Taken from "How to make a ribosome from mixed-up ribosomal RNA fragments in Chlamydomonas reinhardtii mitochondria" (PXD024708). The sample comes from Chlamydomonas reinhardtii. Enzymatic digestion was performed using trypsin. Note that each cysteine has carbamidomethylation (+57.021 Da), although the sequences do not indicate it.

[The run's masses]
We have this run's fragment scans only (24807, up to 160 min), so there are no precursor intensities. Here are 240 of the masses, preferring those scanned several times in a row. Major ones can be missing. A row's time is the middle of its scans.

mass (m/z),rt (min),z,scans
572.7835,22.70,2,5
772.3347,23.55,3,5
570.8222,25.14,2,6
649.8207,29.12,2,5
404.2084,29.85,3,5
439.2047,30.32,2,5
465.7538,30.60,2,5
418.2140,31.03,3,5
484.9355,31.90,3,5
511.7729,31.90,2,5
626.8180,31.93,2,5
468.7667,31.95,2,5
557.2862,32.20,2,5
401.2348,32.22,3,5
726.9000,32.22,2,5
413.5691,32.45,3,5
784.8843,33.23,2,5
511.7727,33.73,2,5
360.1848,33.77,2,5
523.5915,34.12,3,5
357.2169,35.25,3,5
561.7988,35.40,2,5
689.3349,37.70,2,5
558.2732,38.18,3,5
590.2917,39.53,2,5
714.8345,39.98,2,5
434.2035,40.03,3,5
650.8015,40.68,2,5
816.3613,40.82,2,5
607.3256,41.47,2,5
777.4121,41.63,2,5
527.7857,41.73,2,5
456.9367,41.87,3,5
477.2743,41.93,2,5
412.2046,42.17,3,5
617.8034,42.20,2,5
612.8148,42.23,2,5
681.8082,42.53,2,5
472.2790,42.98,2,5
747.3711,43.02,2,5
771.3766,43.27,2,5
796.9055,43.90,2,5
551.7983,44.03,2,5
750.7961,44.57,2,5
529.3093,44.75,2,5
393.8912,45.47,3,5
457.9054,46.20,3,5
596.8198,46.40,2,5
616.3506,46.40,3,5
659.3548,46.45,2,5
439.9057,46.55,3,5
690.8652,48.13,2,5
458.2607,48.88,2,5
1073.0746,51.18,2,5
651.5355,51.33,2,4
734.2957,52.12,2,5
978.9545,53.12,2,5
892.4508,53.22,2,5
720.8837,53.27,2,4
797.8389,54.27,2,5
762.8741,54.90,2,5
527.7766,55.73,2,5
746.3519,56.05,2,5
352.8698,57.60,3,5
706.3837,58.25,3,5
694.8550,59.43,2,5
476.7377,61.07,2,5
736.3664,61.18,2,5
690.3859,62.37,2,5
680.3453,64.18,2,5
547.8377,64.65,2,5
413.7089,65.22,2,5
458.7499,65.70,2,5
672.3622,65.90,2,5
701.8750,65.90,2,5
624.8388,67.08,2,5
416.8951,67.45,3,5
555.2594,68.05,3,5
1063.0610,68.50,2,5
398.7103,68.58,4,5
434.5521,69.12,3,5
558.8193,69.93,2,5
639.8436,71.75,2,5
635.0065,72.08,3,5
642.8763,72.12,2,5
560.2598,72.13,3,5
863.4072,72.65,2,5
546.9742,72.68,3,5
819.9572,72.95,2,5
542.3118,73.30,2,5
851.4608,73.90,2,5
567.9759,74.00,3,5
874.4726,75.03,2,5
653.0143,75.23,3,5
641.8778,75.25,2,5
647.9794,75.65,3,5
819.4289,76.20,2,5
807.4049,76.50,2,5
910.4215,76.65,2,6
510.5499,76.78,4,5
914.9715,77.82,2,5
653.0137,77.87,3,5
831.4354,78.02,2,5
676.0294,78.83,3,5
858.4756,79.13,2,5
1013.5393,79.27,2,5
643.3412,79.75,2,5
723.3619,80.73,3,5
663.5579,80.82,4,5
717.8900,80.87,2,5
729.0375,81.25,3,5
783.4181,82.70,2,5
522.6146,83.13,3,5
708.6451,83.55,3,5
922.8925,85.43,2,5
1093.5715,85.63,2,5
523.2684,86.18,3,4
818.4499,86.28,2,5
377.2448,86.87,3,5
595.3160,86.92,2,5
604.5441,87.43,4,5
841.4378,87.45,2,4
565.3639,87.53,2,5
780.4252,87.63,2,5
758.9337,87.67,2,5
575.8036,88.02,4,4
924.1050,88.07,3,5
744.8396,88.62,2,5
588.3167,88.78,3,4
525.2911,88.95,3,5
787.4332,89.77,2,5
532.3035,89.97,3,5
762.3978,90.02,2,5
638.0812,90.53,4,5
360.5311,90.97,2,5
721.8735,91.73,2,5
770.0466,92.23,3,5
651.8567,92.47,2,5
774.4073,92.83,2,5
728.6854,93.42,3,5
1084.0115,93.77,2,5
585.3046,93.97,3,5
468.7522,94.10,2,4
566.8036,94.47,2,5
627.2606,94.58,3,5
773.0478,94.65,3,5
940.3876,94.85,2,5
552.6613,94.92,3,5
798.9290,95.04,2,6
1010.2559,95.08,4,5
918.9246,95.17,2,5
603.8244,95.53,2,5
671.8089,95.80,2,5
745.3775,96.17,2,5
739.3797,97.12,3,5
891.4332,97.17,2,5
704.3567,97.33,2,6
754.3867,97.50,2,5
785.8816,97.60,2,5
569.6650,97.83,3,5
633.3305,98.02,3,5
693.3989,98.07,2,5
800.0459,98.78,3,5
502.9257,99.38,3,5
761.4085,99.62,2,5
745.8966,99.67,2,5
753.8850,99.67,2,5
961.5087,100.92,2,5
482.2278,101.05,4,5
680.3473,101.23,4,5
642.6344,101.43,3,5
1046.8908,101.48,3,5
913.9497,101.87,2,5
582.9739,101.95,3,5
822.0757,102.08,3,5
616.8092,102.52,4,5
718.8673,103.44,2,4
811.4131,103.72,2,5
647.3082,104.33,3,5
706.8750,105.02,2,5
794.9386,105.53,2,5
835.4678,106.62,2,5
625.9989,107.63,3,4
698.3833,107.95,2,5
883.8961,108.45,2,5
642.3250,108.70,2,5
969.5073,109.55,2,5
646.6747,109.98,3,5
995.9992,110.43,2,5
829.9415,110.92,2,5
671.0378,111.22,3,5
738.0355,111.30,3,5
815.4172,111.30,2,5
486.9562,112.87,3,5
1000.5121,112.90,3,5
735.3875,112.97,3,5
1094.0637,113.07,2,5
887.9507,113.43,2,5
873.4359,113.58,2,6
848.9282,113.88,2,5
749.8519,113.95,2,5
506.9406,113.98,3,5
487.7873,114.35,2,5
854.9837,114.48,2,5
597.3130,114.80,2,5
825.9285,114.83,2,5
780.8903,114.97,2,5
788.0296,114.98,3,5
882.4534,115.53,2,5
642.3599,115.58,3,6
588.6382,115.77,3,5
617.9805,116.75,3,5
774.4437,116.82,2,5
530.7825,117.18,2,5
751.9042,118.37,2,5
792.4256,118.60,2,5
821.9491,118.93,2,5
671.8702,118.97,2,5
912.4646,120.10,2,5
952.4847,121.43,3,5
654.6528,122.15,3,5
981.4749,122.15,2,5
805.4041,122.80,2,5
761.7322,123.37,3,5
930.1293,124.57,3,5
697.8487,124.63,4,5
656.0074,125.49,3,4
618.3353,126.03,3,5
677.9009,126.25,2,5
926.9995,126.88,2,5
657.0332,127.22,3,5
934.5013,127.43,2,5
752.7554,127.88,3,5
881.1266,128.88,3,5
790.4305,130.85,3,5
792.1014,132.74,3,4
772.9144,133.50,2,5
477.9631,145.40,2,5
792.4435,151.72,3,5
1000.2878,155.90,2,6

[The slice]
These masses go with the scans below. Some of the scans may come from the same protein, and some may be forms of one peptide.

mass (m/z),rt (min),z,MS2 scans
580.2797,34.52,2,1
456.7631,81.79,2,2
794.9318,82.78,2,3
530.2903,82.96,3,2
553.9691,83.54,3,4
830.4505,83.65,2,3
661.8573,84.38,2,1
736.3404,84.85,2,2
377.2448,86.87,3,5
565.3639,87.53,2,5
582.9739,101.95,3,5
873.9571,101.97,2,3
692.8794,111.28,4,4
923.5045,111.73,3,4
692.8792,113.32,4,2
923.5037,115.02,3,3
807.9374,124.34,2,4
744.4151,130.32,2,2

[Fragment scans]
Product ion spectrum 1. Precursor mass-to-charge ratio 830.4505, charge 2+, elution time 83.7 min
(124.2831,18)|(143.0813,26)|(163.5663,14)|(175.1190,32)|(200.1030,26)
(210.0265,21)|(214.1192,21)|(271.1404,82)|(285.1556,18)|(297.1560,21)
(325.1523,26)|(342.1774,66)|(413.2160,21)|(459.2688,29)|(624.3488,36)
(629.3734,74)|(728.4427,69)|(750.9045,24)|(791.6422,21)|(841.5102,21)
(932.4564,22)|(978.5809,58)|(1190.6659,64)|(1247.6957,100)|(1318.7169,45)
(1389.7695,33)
Ion assignments: 143.08: b2 | 175.12: y1 | 200.10: int. AQ | 271.14: b3 | 285.16: int. LGN | 297.16: int. AAGP | 325.15: b4-NH3 | 342.18: b4 | 413.22: b5 | 459.27: y4 | 624.35: y12++ | 629.37: y6 | 728.44: y7 | 750.90: y15-NH3++ | 932.46: b10 | 978.58: y9 | 1190.67: y11 | 1247.70: y12 | 1318.72: y13 | 1389.77: y14
Ranking:
1. AAQAAGPDHLVGLGNLR (high)
Protein: Large ribosomal subunit protein uL15/eL18 domain-containing protein (CHLRE_11g476800v5, A0A2K3D8F3)

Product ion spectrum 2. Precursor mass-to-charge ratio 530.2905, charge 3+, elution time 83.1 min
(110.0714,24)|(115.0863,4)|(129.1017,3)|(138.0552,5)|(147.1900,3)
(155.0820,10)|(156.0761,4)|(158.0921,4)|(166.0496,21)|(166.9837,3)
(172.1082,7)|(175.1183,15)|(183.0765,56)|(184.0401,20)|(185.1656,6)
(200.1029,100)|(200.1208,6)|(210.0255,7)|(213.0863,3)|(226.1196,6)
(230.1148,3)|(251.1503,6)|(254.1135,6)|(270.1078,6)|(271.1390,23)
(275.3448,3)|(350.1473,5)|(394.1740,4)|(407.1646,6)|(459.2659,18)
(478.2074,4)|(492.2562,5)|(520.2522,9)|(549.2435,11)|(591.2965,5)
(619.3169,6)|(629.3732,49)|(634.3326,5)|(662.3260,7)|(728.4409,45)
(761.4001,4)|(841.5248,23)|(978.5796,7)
Compared with scan 1, this peptide measures about 71.04 Da lighter. Recurring here: that scan's y1, y4, y6, y7 and y9. Shifted by that mass: scan 1's b3 to 200.10 (b2 here), b4 to 271.14 (b3 here).
Ion assignments: 110.07: imm. H | 155.08: int. GP | 158.09: y1-NH3 | 172.11: a2 | 175.12: y1 | 183.08: b2-NH3 | 200.10: b2 | 213.09: int. PD | 226.12: int. AGP | 251.15: int. HL | 254.11: b3-NH3 | 270.11: int. GPD | 271.14: b3 | 350.15: int. PDH | 407.16: int. GPDH | 459.27: y4 | 619.32: int. PDHLVG | 629.37: y6 | 728.44: y7 | 841.52: y8 | 978.58: y9
Ranking:
1. AQAAGPDHLVGLGNLR (high)
Protein: Large ribosomal subunit protein uL15/eL18 domain-containing protein (CHLRE_11g476800v5, A0A2K3D8F3)

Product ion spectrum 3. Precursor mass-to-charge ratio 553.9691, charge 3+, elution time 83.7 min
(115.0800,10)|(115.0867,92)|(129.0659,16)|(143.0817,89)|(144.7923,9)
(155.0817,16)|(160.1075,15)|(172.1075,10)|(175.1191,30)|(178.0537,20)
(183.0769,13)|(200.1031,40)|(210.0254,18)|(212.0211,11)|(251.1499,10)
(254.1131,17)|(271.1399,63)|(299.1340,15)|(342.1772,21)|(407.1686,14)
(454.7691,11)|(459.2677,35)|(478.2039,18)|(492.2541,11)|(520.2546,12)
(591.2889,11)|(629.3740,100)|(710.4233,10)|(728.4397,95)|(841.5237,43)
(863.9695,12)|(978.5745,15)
The same neutral mass as scan 1, at another charge and at about the same time. Shared peaks include that scan's b2, b3, b4, y1, y4, y6 and y7.
Ion assignments: 115.09: a2 | 129.07: int. AG | 143.08: b2 | 155.08: int. GP | 172.11: int. AQ-CO | 175.12: y1 | 200.10: int. AQ | 251.15: int. HL | 254.11: b3-NH3 | 271.14: b3 | 342.18: b4 | 407.17: int. GPDH | 459.27: y4 | 629.37: y6 | 728.44: y7 | 841.52: y8
Ranking:
1. AAQAAGPDHLVGLGNLR (high)
Protein: Large ribosomal subunit protein uL15/eL18 domain-containing protein (CHLRE_11g476800v5, A0A2K3D8F3)

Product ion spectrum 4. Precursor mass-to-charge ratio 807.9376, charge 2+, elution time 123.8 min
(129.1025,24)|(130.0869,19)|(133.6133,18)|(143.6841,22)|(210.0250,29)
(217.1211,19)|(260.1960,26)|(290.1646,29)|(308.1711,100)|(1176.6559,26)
Ion assignments: 129.10: y1-H2O | 130.09: y1-NH3 | 260.20: y2 | 290.16: b3-H2O | 308.17: b3 | 1176.66: y11
Ranking:
1. GLHMLYDGGQLGLLK (low)
Protein: Large ribosomal subunit protein uL15/eL18 domain-containing protein (CHLRE_11g476800v5, A0A2K3D8F3), if the peptide is right

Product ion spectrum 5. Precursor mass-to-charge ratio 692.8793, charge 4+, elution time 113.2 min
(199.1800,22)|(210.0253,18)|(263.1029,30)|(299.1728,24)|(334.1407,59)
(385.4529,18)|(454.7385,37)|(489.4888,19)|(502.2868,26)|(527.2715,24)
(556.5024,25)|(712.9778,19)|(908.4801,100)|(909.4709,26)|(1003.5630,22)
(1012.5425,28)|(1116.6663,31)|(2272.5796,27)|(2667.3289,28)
Ion assignments: 263.10: b2 | 299.17: int. IGQ | 334.14: b3 | 454.74: y10++ | 527.27: y5 | 908.48: y10 | 1003.56: y11-H2O
Ranking:
1. FDAIGQIPPATRPVAAAALPAAAAHASGR (low)
Protein: Large ribosomal subunit protein uL15/eL18 domain-containing protein (CHLRE_11g476800v5, A0A2K3D8F3), if the peptide is right

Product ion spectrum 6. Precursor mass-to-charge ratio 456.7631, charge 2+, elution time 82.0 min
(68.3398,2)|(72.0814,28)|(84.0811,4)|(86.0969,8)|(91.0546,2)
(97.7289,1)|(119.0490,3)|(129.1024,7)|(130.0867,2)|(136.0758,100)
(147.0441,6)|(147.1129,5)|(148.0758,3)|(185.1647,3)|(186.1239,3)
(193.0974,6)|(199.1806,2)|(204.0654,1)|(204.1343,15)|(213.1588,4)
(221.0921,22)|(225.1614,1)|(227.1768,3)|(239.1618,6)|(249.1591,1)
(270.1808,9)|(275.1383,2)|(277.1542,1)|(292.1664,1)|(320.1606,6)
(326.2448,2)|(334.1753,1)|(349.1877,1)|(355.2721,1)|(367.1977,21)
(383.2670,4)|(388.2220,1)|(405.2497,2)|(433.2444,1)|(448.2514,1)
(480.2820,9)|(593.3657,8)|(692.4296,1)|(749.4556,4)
Ion assignments: 72.08: imm. V | 84.08: imm. K-NH3 | 86.10: imm. L/I | 129.10: y1-H2O | 130.09: y1-NH3 | 136.08: imm. Y | 147.11: y1 | 185.16: int. VL-CO | 186.12: y2-H2O | 193.10: a2 | 199.18: int. LL-CO | 204.13: y2 | 213.16: int. VL | 221.09: b2 | 227.18: int. LL | 249.16: int. LY-CO | 270.18: int. GVL | 277.15: int. LY | 292.17: a3 | 320.16: b3 | 326.24: int. VLL | 334.18: int. LYG | 349.19: y3-H2O | 367.20: y3 | 383.27: int. GVLL | 405.25: a4 | 433.24: b4 | 448.25: prec-NH3++ | 480.28: y4 | 593.37: y5 | 692.43: y6 | 749.46: y7
Ranking:
1. YGVLLYGK (high)
Protein: Large ribosomal subunit protein uL15/eL18 domain-containing protein (CHLRE_11g476800v5, A0A2K3D8F3)

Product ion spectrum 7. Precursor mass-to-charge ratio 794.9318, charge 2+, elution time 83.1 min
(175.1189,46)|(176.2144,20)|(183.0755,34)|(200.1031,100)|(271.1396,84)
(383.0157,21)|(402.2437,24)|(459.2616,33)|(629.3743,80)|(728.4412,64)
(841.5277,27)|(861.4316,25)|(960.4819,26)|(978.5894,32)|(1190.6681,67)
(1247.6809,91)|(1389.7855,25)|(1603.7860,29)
The same neutral mass as scan 2, at another charge and at about the same time. The peaks in common include scan 2's b2, b3, y1, y4, y6, y7, y8 and y9.
Ion assignments: 175.12: y1 | 183.08: b2-NH3 | 200.10: b2 | 271.14: b3 | 402.24: y3 | 459.26: y4 | 629.37: y6 | 728.44: y7 | 841.53: y8 | 861.43: b9 | 960.48: b10 | 978.59: y9 | 1190.67: y11 | 1247.68: y12 | 1389.79: y14
Ranking:
1. AQAAGPDHLVGLGNLR (high)
Protein: Large ribosomal subunit protein uL15/eL18 domain-containing protein (CHLRE_11g476800v5, A0A2K3D8F3)

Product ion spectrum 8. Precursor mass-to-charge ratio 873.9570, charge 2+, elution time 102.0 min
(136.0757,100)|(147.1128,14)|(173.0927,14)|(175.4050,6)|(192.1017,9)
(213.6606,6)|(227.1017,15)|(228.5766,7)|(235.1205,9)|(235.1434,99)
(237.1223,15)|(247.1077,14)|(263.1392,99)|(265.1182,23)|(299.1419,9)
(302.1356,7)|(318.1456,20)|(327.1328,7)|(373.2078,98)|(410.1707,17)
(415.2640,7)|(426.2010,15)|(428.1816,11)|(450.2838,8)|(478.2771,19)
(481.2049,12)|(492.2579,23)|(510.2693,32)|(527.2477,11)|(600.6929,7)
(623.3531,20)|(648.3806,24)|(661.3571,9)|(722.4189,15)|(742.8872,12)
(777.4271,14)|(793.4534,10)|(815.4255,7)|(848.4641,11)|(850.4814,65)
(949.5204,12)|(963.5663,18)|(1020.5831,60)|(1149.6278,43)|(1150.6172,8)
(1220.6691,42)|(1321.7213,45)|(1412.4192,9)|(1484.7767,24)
Ion assignments: 136.08: imm. Y | 147.11: y1 | 173.09: int. TA | 227.10: int. PE | 235.12: int. HP | 235.14: a2 | 237.12: int. YT-CO | 247.11: int. YT-H2O | 263.14: b2 | 265.12: int. YT | 299.14: int. YY-CO | 302.14: int. TAE | 327.13: int. YY | 373.21: y3 | 410.17: int. YYT-H2O | 426.20: b3 | 428.18: int. YYT | 492.26: y4-H2O | 510.27: y4 | 527.25: b4 | 623.35: y5 | 661.36: y13++ | 722.42: y6 | 742.89: y14++ | 793.45: y7 | 815.43: y15-H2O++ | 850.48: y8 | 963.57: y9 | 1020.58: y10 | 1149.63: y11 | 1220.67: y12 | 1321.72: y13 | 1484.78: y14
Ranking:
1. VYYTAEGLGAVLHPEK (high)
Protein: Large ribosomal subunit protein uL15/eL18 domain-containing protein (CHLRE_11g476800v5, A0A2K3D8F3)

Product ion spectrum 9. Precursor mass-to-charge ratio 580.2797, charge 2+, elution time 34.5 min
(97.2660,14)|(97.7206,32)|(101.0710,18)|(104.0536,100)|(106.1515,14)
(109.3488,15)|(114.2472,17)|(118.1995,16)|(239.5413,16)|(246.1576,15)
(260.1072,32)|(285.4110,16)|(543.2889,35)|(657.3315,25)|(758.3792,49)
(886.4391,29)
Ion assignments: 101.07: imm. Q | 104.05: imm. M | 246.16: y2 | 260.11: int. MQ | 543.29: y5 | 657.33: y6 | 758.38: y7 | 886.44: y8
Ranking:
1. AAMQTNPAEAR (high)
Protein: Uncharacterized membrane protein ycf78 (ycf78, P36495)

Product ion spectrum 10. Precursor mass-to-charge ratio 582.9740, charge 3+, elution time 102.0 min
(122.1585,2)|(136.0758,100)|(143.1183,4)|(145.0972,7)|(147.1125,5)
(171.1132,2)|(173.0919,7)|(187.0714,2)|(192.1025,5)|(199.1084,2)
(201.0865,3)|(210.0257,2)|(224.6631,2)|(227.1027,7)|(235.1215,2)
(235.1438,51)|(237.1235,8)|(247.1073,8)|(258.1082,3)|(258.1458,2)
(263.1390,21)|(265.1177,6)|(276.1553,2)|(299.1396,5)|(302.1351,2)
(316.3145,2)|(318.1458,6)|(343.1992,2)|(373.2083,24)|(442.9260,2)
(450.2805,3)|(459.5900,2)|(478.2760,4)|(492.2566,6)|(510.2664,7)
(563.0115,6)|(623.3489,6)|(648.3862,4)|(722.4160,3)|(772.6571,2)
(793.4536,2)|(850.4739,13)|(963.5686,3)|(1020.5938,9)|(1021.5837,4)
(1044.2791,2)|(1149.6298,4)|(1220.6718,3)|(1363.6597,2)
Same neutral mass as scan 8, at another charge and at about the same time. Shared peaks include that scan's y5, y6, y7, y8, y9, y10, y11 and y12.
Ion assignments: 136.08: imm. Y | 143.12: int. GL-CO | 145.10: int. TA-CO | 147.11: y1 | 171.11: int. GL | 173.09: int. TA | 187.07: int. EG | 199.11: int. PE-CO | 201.09: int. AE | 227.10: int. PE | 235.14: a2 | 237.12: int. YT-CO | 247.11: int. YT-H2O | 258.11: int. AEG | 258.15: y2-H2O | 263.14: b2 | 265.12: int. YT | 276.16: y2 | 302.14: int. TAE | 373.21: y3 | 492.26: y4-H2O | 510.27: y4 | 623.35: y5 | 722.42: y6 | 793.45: y7 | 850.47: y8 | 963.57: y9 | 1020.59: y10 | 1149.63: y11 | 1220.67: y12
Ranking:
1. VYYTAEGLGAVLHPEK (high)
Protein: Large ribosomal subunit protein uL15/eL18 domain-containing protein (CHLRE_11g476800v5, A0A2K3D8F3)

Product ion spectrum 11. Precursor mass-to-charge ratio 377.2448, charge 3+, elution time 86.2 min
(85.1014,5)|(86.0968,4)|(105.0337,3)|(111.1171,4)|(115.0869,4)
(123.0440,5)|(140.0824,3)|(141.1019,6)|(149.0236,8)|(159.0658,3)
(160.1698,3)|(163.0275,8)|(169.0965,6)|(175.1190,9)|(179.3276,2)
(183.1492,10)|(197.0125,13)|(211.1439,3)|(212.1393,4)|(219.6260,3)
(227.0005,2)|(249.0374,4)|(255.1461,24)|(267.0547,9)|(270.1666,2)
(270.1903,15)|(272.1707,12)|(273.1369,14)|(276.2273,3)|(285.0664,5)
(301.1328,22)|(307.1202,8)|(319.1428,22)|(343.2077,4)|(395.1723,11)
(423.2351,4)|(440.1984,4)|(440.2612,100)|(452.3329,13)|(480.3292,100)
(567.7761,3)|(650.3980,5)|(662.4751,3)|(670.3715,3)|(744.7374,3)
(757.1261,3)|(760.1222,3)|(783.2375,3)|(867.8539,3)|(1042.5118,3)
Ion assignments: 86.10: imm. L/I | 141.10: int. PA-CO | 169.10: int. PA | 175.12: y1 | 183.15: int. LP-CO | 211.14: int. LP | 255.15: y2-NH3 | 270.19: b2 | 272.17: y2 | 343.21: y3 | 423.24: y4-NH3 | 440.26: y4 | 452.33: a4 | 480.33: b4 | 650.40: y6
Ranking:
1. RLPLPLPAPR (high)
Protein: Large ribosomal subunit protein uL15/eL18 domain-containing protein (CHLRE_11g476800v5, A0A2K3D8F3)

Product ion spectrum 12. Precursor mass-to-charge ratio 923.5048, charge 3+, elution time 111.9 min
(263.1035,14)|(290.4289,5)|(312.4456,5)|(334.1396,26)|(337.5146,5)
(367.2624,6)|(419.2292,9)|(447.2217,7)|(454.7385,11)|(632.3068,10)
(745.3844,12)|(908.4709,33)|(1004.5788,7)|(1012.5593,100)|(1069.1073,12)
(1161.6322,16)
Ion assignments: 263.10: b2 | 334.14: b3 | 419.23: a4 | 447.22: b4 | 454.74: y10++ | 632.31: b6 | 745.38: b7 | 908.47: y10 | 1012.56: y22++ | 1069.11: y23++ | 1161.63: y25++
Ranking:
1. FDAIGQIPPATRPVAAAALPAAAAHASGR (low)
Protein: Large ribosomal subunit protein uL15/eL18 domain-containing protein (CHLRE_11g476800v5, A0A2K3D8F3), if the peptide is right

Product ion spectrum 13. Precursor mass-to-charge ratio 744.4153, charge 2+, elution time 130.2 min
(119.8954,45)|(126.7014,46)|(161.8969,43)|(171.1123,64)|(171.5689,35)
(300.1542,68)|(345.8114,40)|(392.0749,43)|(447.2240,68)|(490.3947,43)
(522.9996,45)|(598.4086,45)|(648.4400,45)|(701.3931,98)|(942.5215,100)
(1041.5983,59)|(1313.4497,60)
Ion assignments: 171.11: b2 | 300.15: b3 | 447.22: b4 | 701.39: y7 | 942.52: y9 | 1041.60: y10
Ranking:
1. VAEFVQLGLLDAGR (fairly high)
Protein: Large ribosomal subunit protein uL15/eL18 domain-containing protein (CHLRE_11g476800v5, A0A2K3D8F3)

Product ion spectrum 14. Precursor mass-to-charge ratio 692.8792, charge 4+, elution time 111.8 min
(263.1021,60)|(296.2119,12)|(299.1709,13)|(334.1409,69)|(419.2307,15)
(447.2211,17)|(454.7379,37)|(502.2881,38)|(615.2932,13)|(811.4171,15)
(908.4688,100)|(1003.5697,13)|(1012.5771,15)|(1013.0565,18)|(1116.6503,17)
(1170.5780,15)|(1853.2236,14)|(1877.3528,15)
Ion assignments: 263.10: b2 | 299.17: int. IGQ | 334.14: b3 | 419.23: a4 | 447.22: b4 | 454.74: y10++ | 811.42: y9 | 908.47: y10
Ranking:
1. FDAIGQIPPATRPVAAAALPAAAAHASGR (low)
Protein: Large ribosomal subunit protein uL15/eL18 domain-containing protein (CHLRE_11g476800v5, A0A2K3D8F3), if the peptide is right

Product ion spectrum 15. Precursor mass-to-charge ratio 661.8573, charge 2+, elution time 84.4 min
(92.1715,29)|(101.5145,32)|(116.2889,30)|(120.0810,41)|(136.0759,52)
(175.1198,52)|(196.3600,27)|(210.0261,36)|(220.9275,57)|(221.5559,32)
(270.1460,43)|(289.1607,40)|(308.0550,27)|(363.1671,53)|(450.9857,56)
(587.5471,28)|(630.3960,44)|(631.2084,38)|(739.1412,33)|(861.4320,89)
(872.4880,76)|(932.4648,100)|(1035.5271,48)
Ion assignments: 136.08: imm. Y | 175.12: y1 | 270.15: b3-H2O | 630.40: y5 | 872.49: y7 | 1035.53: b9
Ranking:
1. SSLYNQTQLLR (fairly high)
Protein: Uncharacterized membrane protein ycf78 (ycf78, P36495)

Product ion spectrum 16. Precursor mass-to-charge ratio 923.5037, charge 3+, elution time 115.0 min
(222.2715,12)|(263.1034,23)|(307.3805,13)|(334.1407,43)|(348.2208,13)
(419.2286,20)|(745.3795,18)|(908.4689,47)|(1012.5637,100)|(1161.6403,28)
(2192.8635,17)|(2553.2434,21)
Ion assignments: 263.10: b2 | 334.14: b3 | 745.38: b7 | 908.47: y10 | 1012.56: y22++ | 1161.64: y25++
Ranking:
1. FDAIGQIPPATRPVAAAALPAAAAHASGR (low)
Protein: Large ribosomal subunit protein uL15/eL18 domain-containing protein (CHLRE_11g476800v5, A0A2K3D8F3), if the peptide is right

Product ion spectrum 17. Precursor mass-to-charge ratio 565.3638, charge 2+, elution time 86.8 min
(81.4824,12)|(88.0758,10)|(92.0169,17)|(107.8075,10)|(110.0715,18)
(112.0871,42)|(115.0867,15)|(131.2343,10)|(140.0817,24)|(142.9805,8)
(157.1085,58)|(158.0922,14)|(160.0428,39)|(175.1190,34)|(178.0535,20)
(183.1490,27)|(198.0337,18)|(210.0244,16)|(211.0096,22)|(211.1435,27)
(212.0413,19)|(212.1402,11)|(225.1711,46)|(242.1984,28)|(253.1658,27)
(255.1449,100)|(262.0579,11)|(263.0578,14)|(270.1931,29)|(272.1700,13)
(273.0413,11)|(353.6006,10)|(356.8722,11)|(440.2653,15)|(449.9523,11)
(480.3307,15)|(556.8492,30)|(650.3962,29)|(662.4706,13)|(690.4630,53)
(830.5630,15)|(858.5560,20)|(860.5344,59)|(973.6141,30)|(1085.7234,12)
Same neutral mass as scan 11, in a different charge state. Recurring here: that scan's b2, b4, y1, y2, y4 and y6.
Ion assignments: 112.09: imm. R-NH3 | 157.11: y1-H2O | 158.09: y1-NH3 | 175.12: y1 | 183.15: int. LP-CO | 211.14: int. LP | 242.20: a2 | 253.17: b2-NH3 | 255.14: y2-NH3 | 270.19: b2 | 272.17: y2 | 440.27: y4 | 480.33: b4 | 556.85: prec-NH3++ | 650.40: y6 | 662.47: a6 | 690.46: b6 | 830.56: a8 | 858.56: b8 | 860.53: y8 | 973.61: y9
Ranking:
1. RLPLPLPAPR (high)
Protein: Large ribosomal subunit protein uL15/eL18 domain-containing protein (CHLRE_11g476800v5, A0A2K3D8F3)

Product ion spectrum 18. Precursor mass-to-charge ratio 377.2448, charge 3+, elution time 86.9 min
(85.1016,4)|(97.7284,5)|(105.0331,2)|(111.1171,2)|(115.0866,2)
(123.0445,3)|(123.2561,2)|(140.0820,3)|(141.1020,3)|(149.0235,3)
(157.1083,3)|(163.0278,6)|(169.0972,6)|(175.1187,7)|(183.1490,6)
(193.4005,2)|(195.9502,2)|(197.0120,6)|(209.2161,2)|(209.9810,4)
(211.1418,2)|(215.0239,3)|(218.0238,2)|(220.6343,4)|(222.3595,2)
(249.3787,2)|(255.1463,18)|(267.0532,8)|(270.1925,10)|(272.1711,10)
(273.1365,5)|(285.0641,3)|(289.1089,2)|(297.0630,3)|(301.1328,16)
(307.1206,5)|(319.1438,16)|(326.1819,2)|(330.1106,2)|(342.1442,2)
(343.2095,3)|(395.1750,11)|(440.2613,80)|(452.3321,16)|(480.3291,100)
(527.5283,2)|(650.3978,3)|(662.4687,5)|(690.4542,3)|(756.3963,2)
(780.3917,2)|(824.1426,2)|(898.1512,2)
The same precursor as scan 11. The peaks in common include that scan's b2, b4, y1, y2, y3, y4 and y6.
Ion assignments: 141.10: int. PA-CO | 157.11: y1-H2O | 169.10: int. PA | 175.12: y1 | 183.15: int. LP-CO | 211.14: int. LP | 220.63: y4++ | 255.15: y2-NH3 | 270.19: b2 | 272.17: y2 | 326.18: y3-NH3 | 343.21: y3 | 440.26: y4 | 452.33: a4 | 480.33: b4 | 650.40: y6
Ranking:
1. RLPLPLPAPR (high)
Protein: Large ribosomal subunit protein uL15/eL18 domain-containing protein (CHLRE_11g476800v5, A0A2K3D8F3)

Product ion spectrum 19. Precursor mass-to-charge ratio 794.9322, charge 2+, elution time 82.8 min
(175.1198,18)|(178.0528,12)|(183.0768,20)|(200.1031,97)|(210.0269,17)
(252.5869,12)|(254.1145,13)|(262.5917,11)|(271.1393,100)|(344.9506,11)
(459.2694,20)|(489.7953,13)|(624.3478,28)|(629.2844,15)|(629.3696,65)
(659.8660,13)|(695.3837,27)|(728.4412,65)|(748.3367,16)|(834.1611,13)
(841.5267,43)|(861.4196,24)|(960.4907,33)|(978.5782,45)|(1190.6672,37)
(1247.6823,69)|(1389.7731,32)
Same neutral mass as scan 2, at another charge and at about the same time. Shared peaks include that scan's b2, b3, y1, y4, y6, y7, y8 and y9.
Ion assignments: 175.12: y1 | 183.08: b2-NH3 | 200.10: b2 | 254.11: b3-NH3 | 271.14: b3 | 459.27: y4 | 489.80: y9++ | 624.35: y12++ | 629.37: y6 | 659.87: y13++ | 695.38: y14++ | 728.44: y7 | 748.34: b8 | 841.53: y8 | 861.42: b9 | 960.49: b10 | 978.58: y9 | 1190.67: y11 | 1247.68: y12 | 1389.77: y14
Ranking:
1. AQAAGPDHLVGLGNLR (high)
Protein: Large ribosomal subunit protein uL15/eL18 domain-containing protein (CHLRE_11g476800v5, A0A2K3D8F3)

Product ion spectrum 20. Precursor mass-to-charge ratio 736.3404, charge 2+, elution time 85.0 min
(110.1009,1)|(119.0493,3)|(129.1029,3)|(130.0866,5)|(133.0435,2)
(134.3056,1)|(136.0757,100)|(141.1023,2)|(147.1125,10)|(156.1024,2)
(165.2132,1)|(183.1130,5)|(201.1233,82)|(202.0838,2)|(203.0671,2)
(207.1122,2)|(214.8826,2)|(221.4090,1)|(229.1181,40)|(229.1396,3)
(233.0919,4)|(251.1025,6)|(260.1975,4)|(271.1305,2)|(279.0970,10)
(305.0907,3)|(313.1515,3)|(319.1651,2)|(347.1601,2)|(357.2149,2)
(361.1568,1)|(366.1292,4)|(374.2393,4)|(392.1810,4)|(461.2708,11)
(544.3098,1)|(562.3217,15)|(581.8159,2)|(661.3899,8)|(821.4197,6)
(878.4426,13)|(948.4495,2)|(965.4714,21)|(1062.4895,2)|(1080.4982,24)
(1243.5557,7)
Ion assignments: 129.10: y1-H2O | 130.09: y1-NH3 | 133.04: imm. C(cam) | 136.08: imm. Y | 147.11: y1 | 201.12: a2 | 202.08: int. SN | 203.07: int. DS | 229.12: b2 | 251.10: int. YD-CO | 260.20: y2 | 279.10: int. YD | 305.09: int. SGC | 357.21: y3-NH3 | 361.16: int. CVT | 366.13: int. YDS | 374.24: y3 | 392.18: b3 | 461.27: y4 | 544.31: y5-H2O | 562.32: y5 | 661.39: y6 | 821.42: y7 | 878.44: y8 | 948.45: y9-NH3 | 965.47: y9 | 1062.49: y10-H2O | 1080.50: y10 | 1243.56: y11
Ranking:
1. DLYDSGCVTSNIK (high)
Protein: Large ribosomal subunit protein uL15/eL18 domain-containing protein (CHLRE_11g476800v5, A0A2K3D8F3)

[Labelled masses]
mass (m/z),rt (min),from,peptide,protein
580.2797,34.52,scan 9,AAMQTNPAEAR,ycf78
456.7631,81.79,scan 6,YGVLLYGK,Large ribosomal subunit protein uL15/eL18 domain-containing protein (A0A2K3D8F3)
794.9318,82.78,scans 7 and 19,AQAAGPDHLVGLGNLR,Large ribosomal subunit protein uL15/eL18 domain-containing protein (A0A2K3D8F3)
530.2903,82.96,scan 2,AQAAGPDHLVGLGNLR,Large ribosomal subunit protein uL15/eL18 domain-containing protein (A0A2K3D8F3)
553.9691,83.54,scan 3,AAQAAGPDHLVGLGNLR,Large ribosomal subunit protein uL15/eL18 domain-containing protein (A0A2K3D8F3)
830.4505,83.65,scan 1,AAQAAGPDHLVGLGNLR,Large ribosomal subunit protein uL15/eL18 domain-containing protein (A0A2K3D8F3)
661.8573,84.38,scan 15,SSLYNQTQLLR,ycf78
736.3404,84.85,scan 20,DLYDSGCVTSNIK,Large ribosomal subunit protein uL15/eL18 domain-containing protein (A0A2K3D8F3)
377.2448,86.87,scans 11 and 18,RLPLPLPAPR,Large ribosomal subunit protein uL15/eL18 domain-containing protein (A0A2K3D8F3)
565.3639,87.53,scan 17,RLPLPLPAPR,Large ribosomal subunit protein uL15/eL18 domain-containing protein (A0A2K3D8F3)
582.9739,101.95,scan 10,VYYTAEGLGAVLHPEK,Large ribosomal subunit protein uL15/eL18 domain-containing protein (A0A2K3D8F3)
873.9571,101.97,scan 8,VYYTAEGLGAVLHPEK,Large ribosomal subunit protein uL15/eL18 domain-containing protein (A0A2K3D8F3)
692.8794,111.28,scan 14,FDAIGQIPPATRPVAAAALPAAAAHASGR (uncertain),"Large ribosomal subunit protein uL15/eL18 domain-containing protein (A0A2K3D8F3), if the peptide is right"
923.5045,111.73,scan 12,FDAIGQIPPATRPVAAAALPAAAAHASGR (uncertain),"Large ribosomal subunit protein uL15/eL18 domain-containing protein (A0A2K3D8F3), if the peptide is right"
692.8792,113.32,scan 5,FDAIGQIPPATRPVAAAALPAAAAHASGR (uncertain),"Large ribosomal subunit protein uL15/eL18 domain-containing protein (A0A2K3D8F3), if the peptide is right"
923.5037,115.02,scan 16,FDAIGQIPPATRPVAAAALPAAAAHASGR (uncertain),"Large ribosomal subunit protein uL15/eL18 domain-containing protein (A0A2K3D8F3), if the peptide is right"
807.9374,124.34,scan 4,GLHMLYDGGQLGLLK (uncertain),"Large ribosomal subunit protein uL15/eL18 domain-containing protein (A0A2K3D8F3), if the peptide is right"
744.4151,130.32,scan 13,VAEFVQLGLLDAGR,Large ribosomal subunit protein uL15/eL18 domain-containing protein (A0A2K3D8F3)

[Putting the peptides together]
- Scans 1, 2, 3, 6, 7, 8, 10, 11, 13, 17, 18, 19 and 20: 7 peptides of Large ribosomal subunit protein uL15/eL18 domain-containing protein (CHLRE_11g476800v5, A0A2K3D8F3). These scans cover residues 105-121, 194-207, 213-233, 265-280 and 285-294 of its 337 residues. Scans 4, 5, 12, 14 and 16 may belong here too.
- Scans 9 and 15: 2 peptides of Uncharacterized membrane protein ycf78 (ycf78, P36495). These scans cover residues 489-499 and 1215-1225 of its 1995 residues.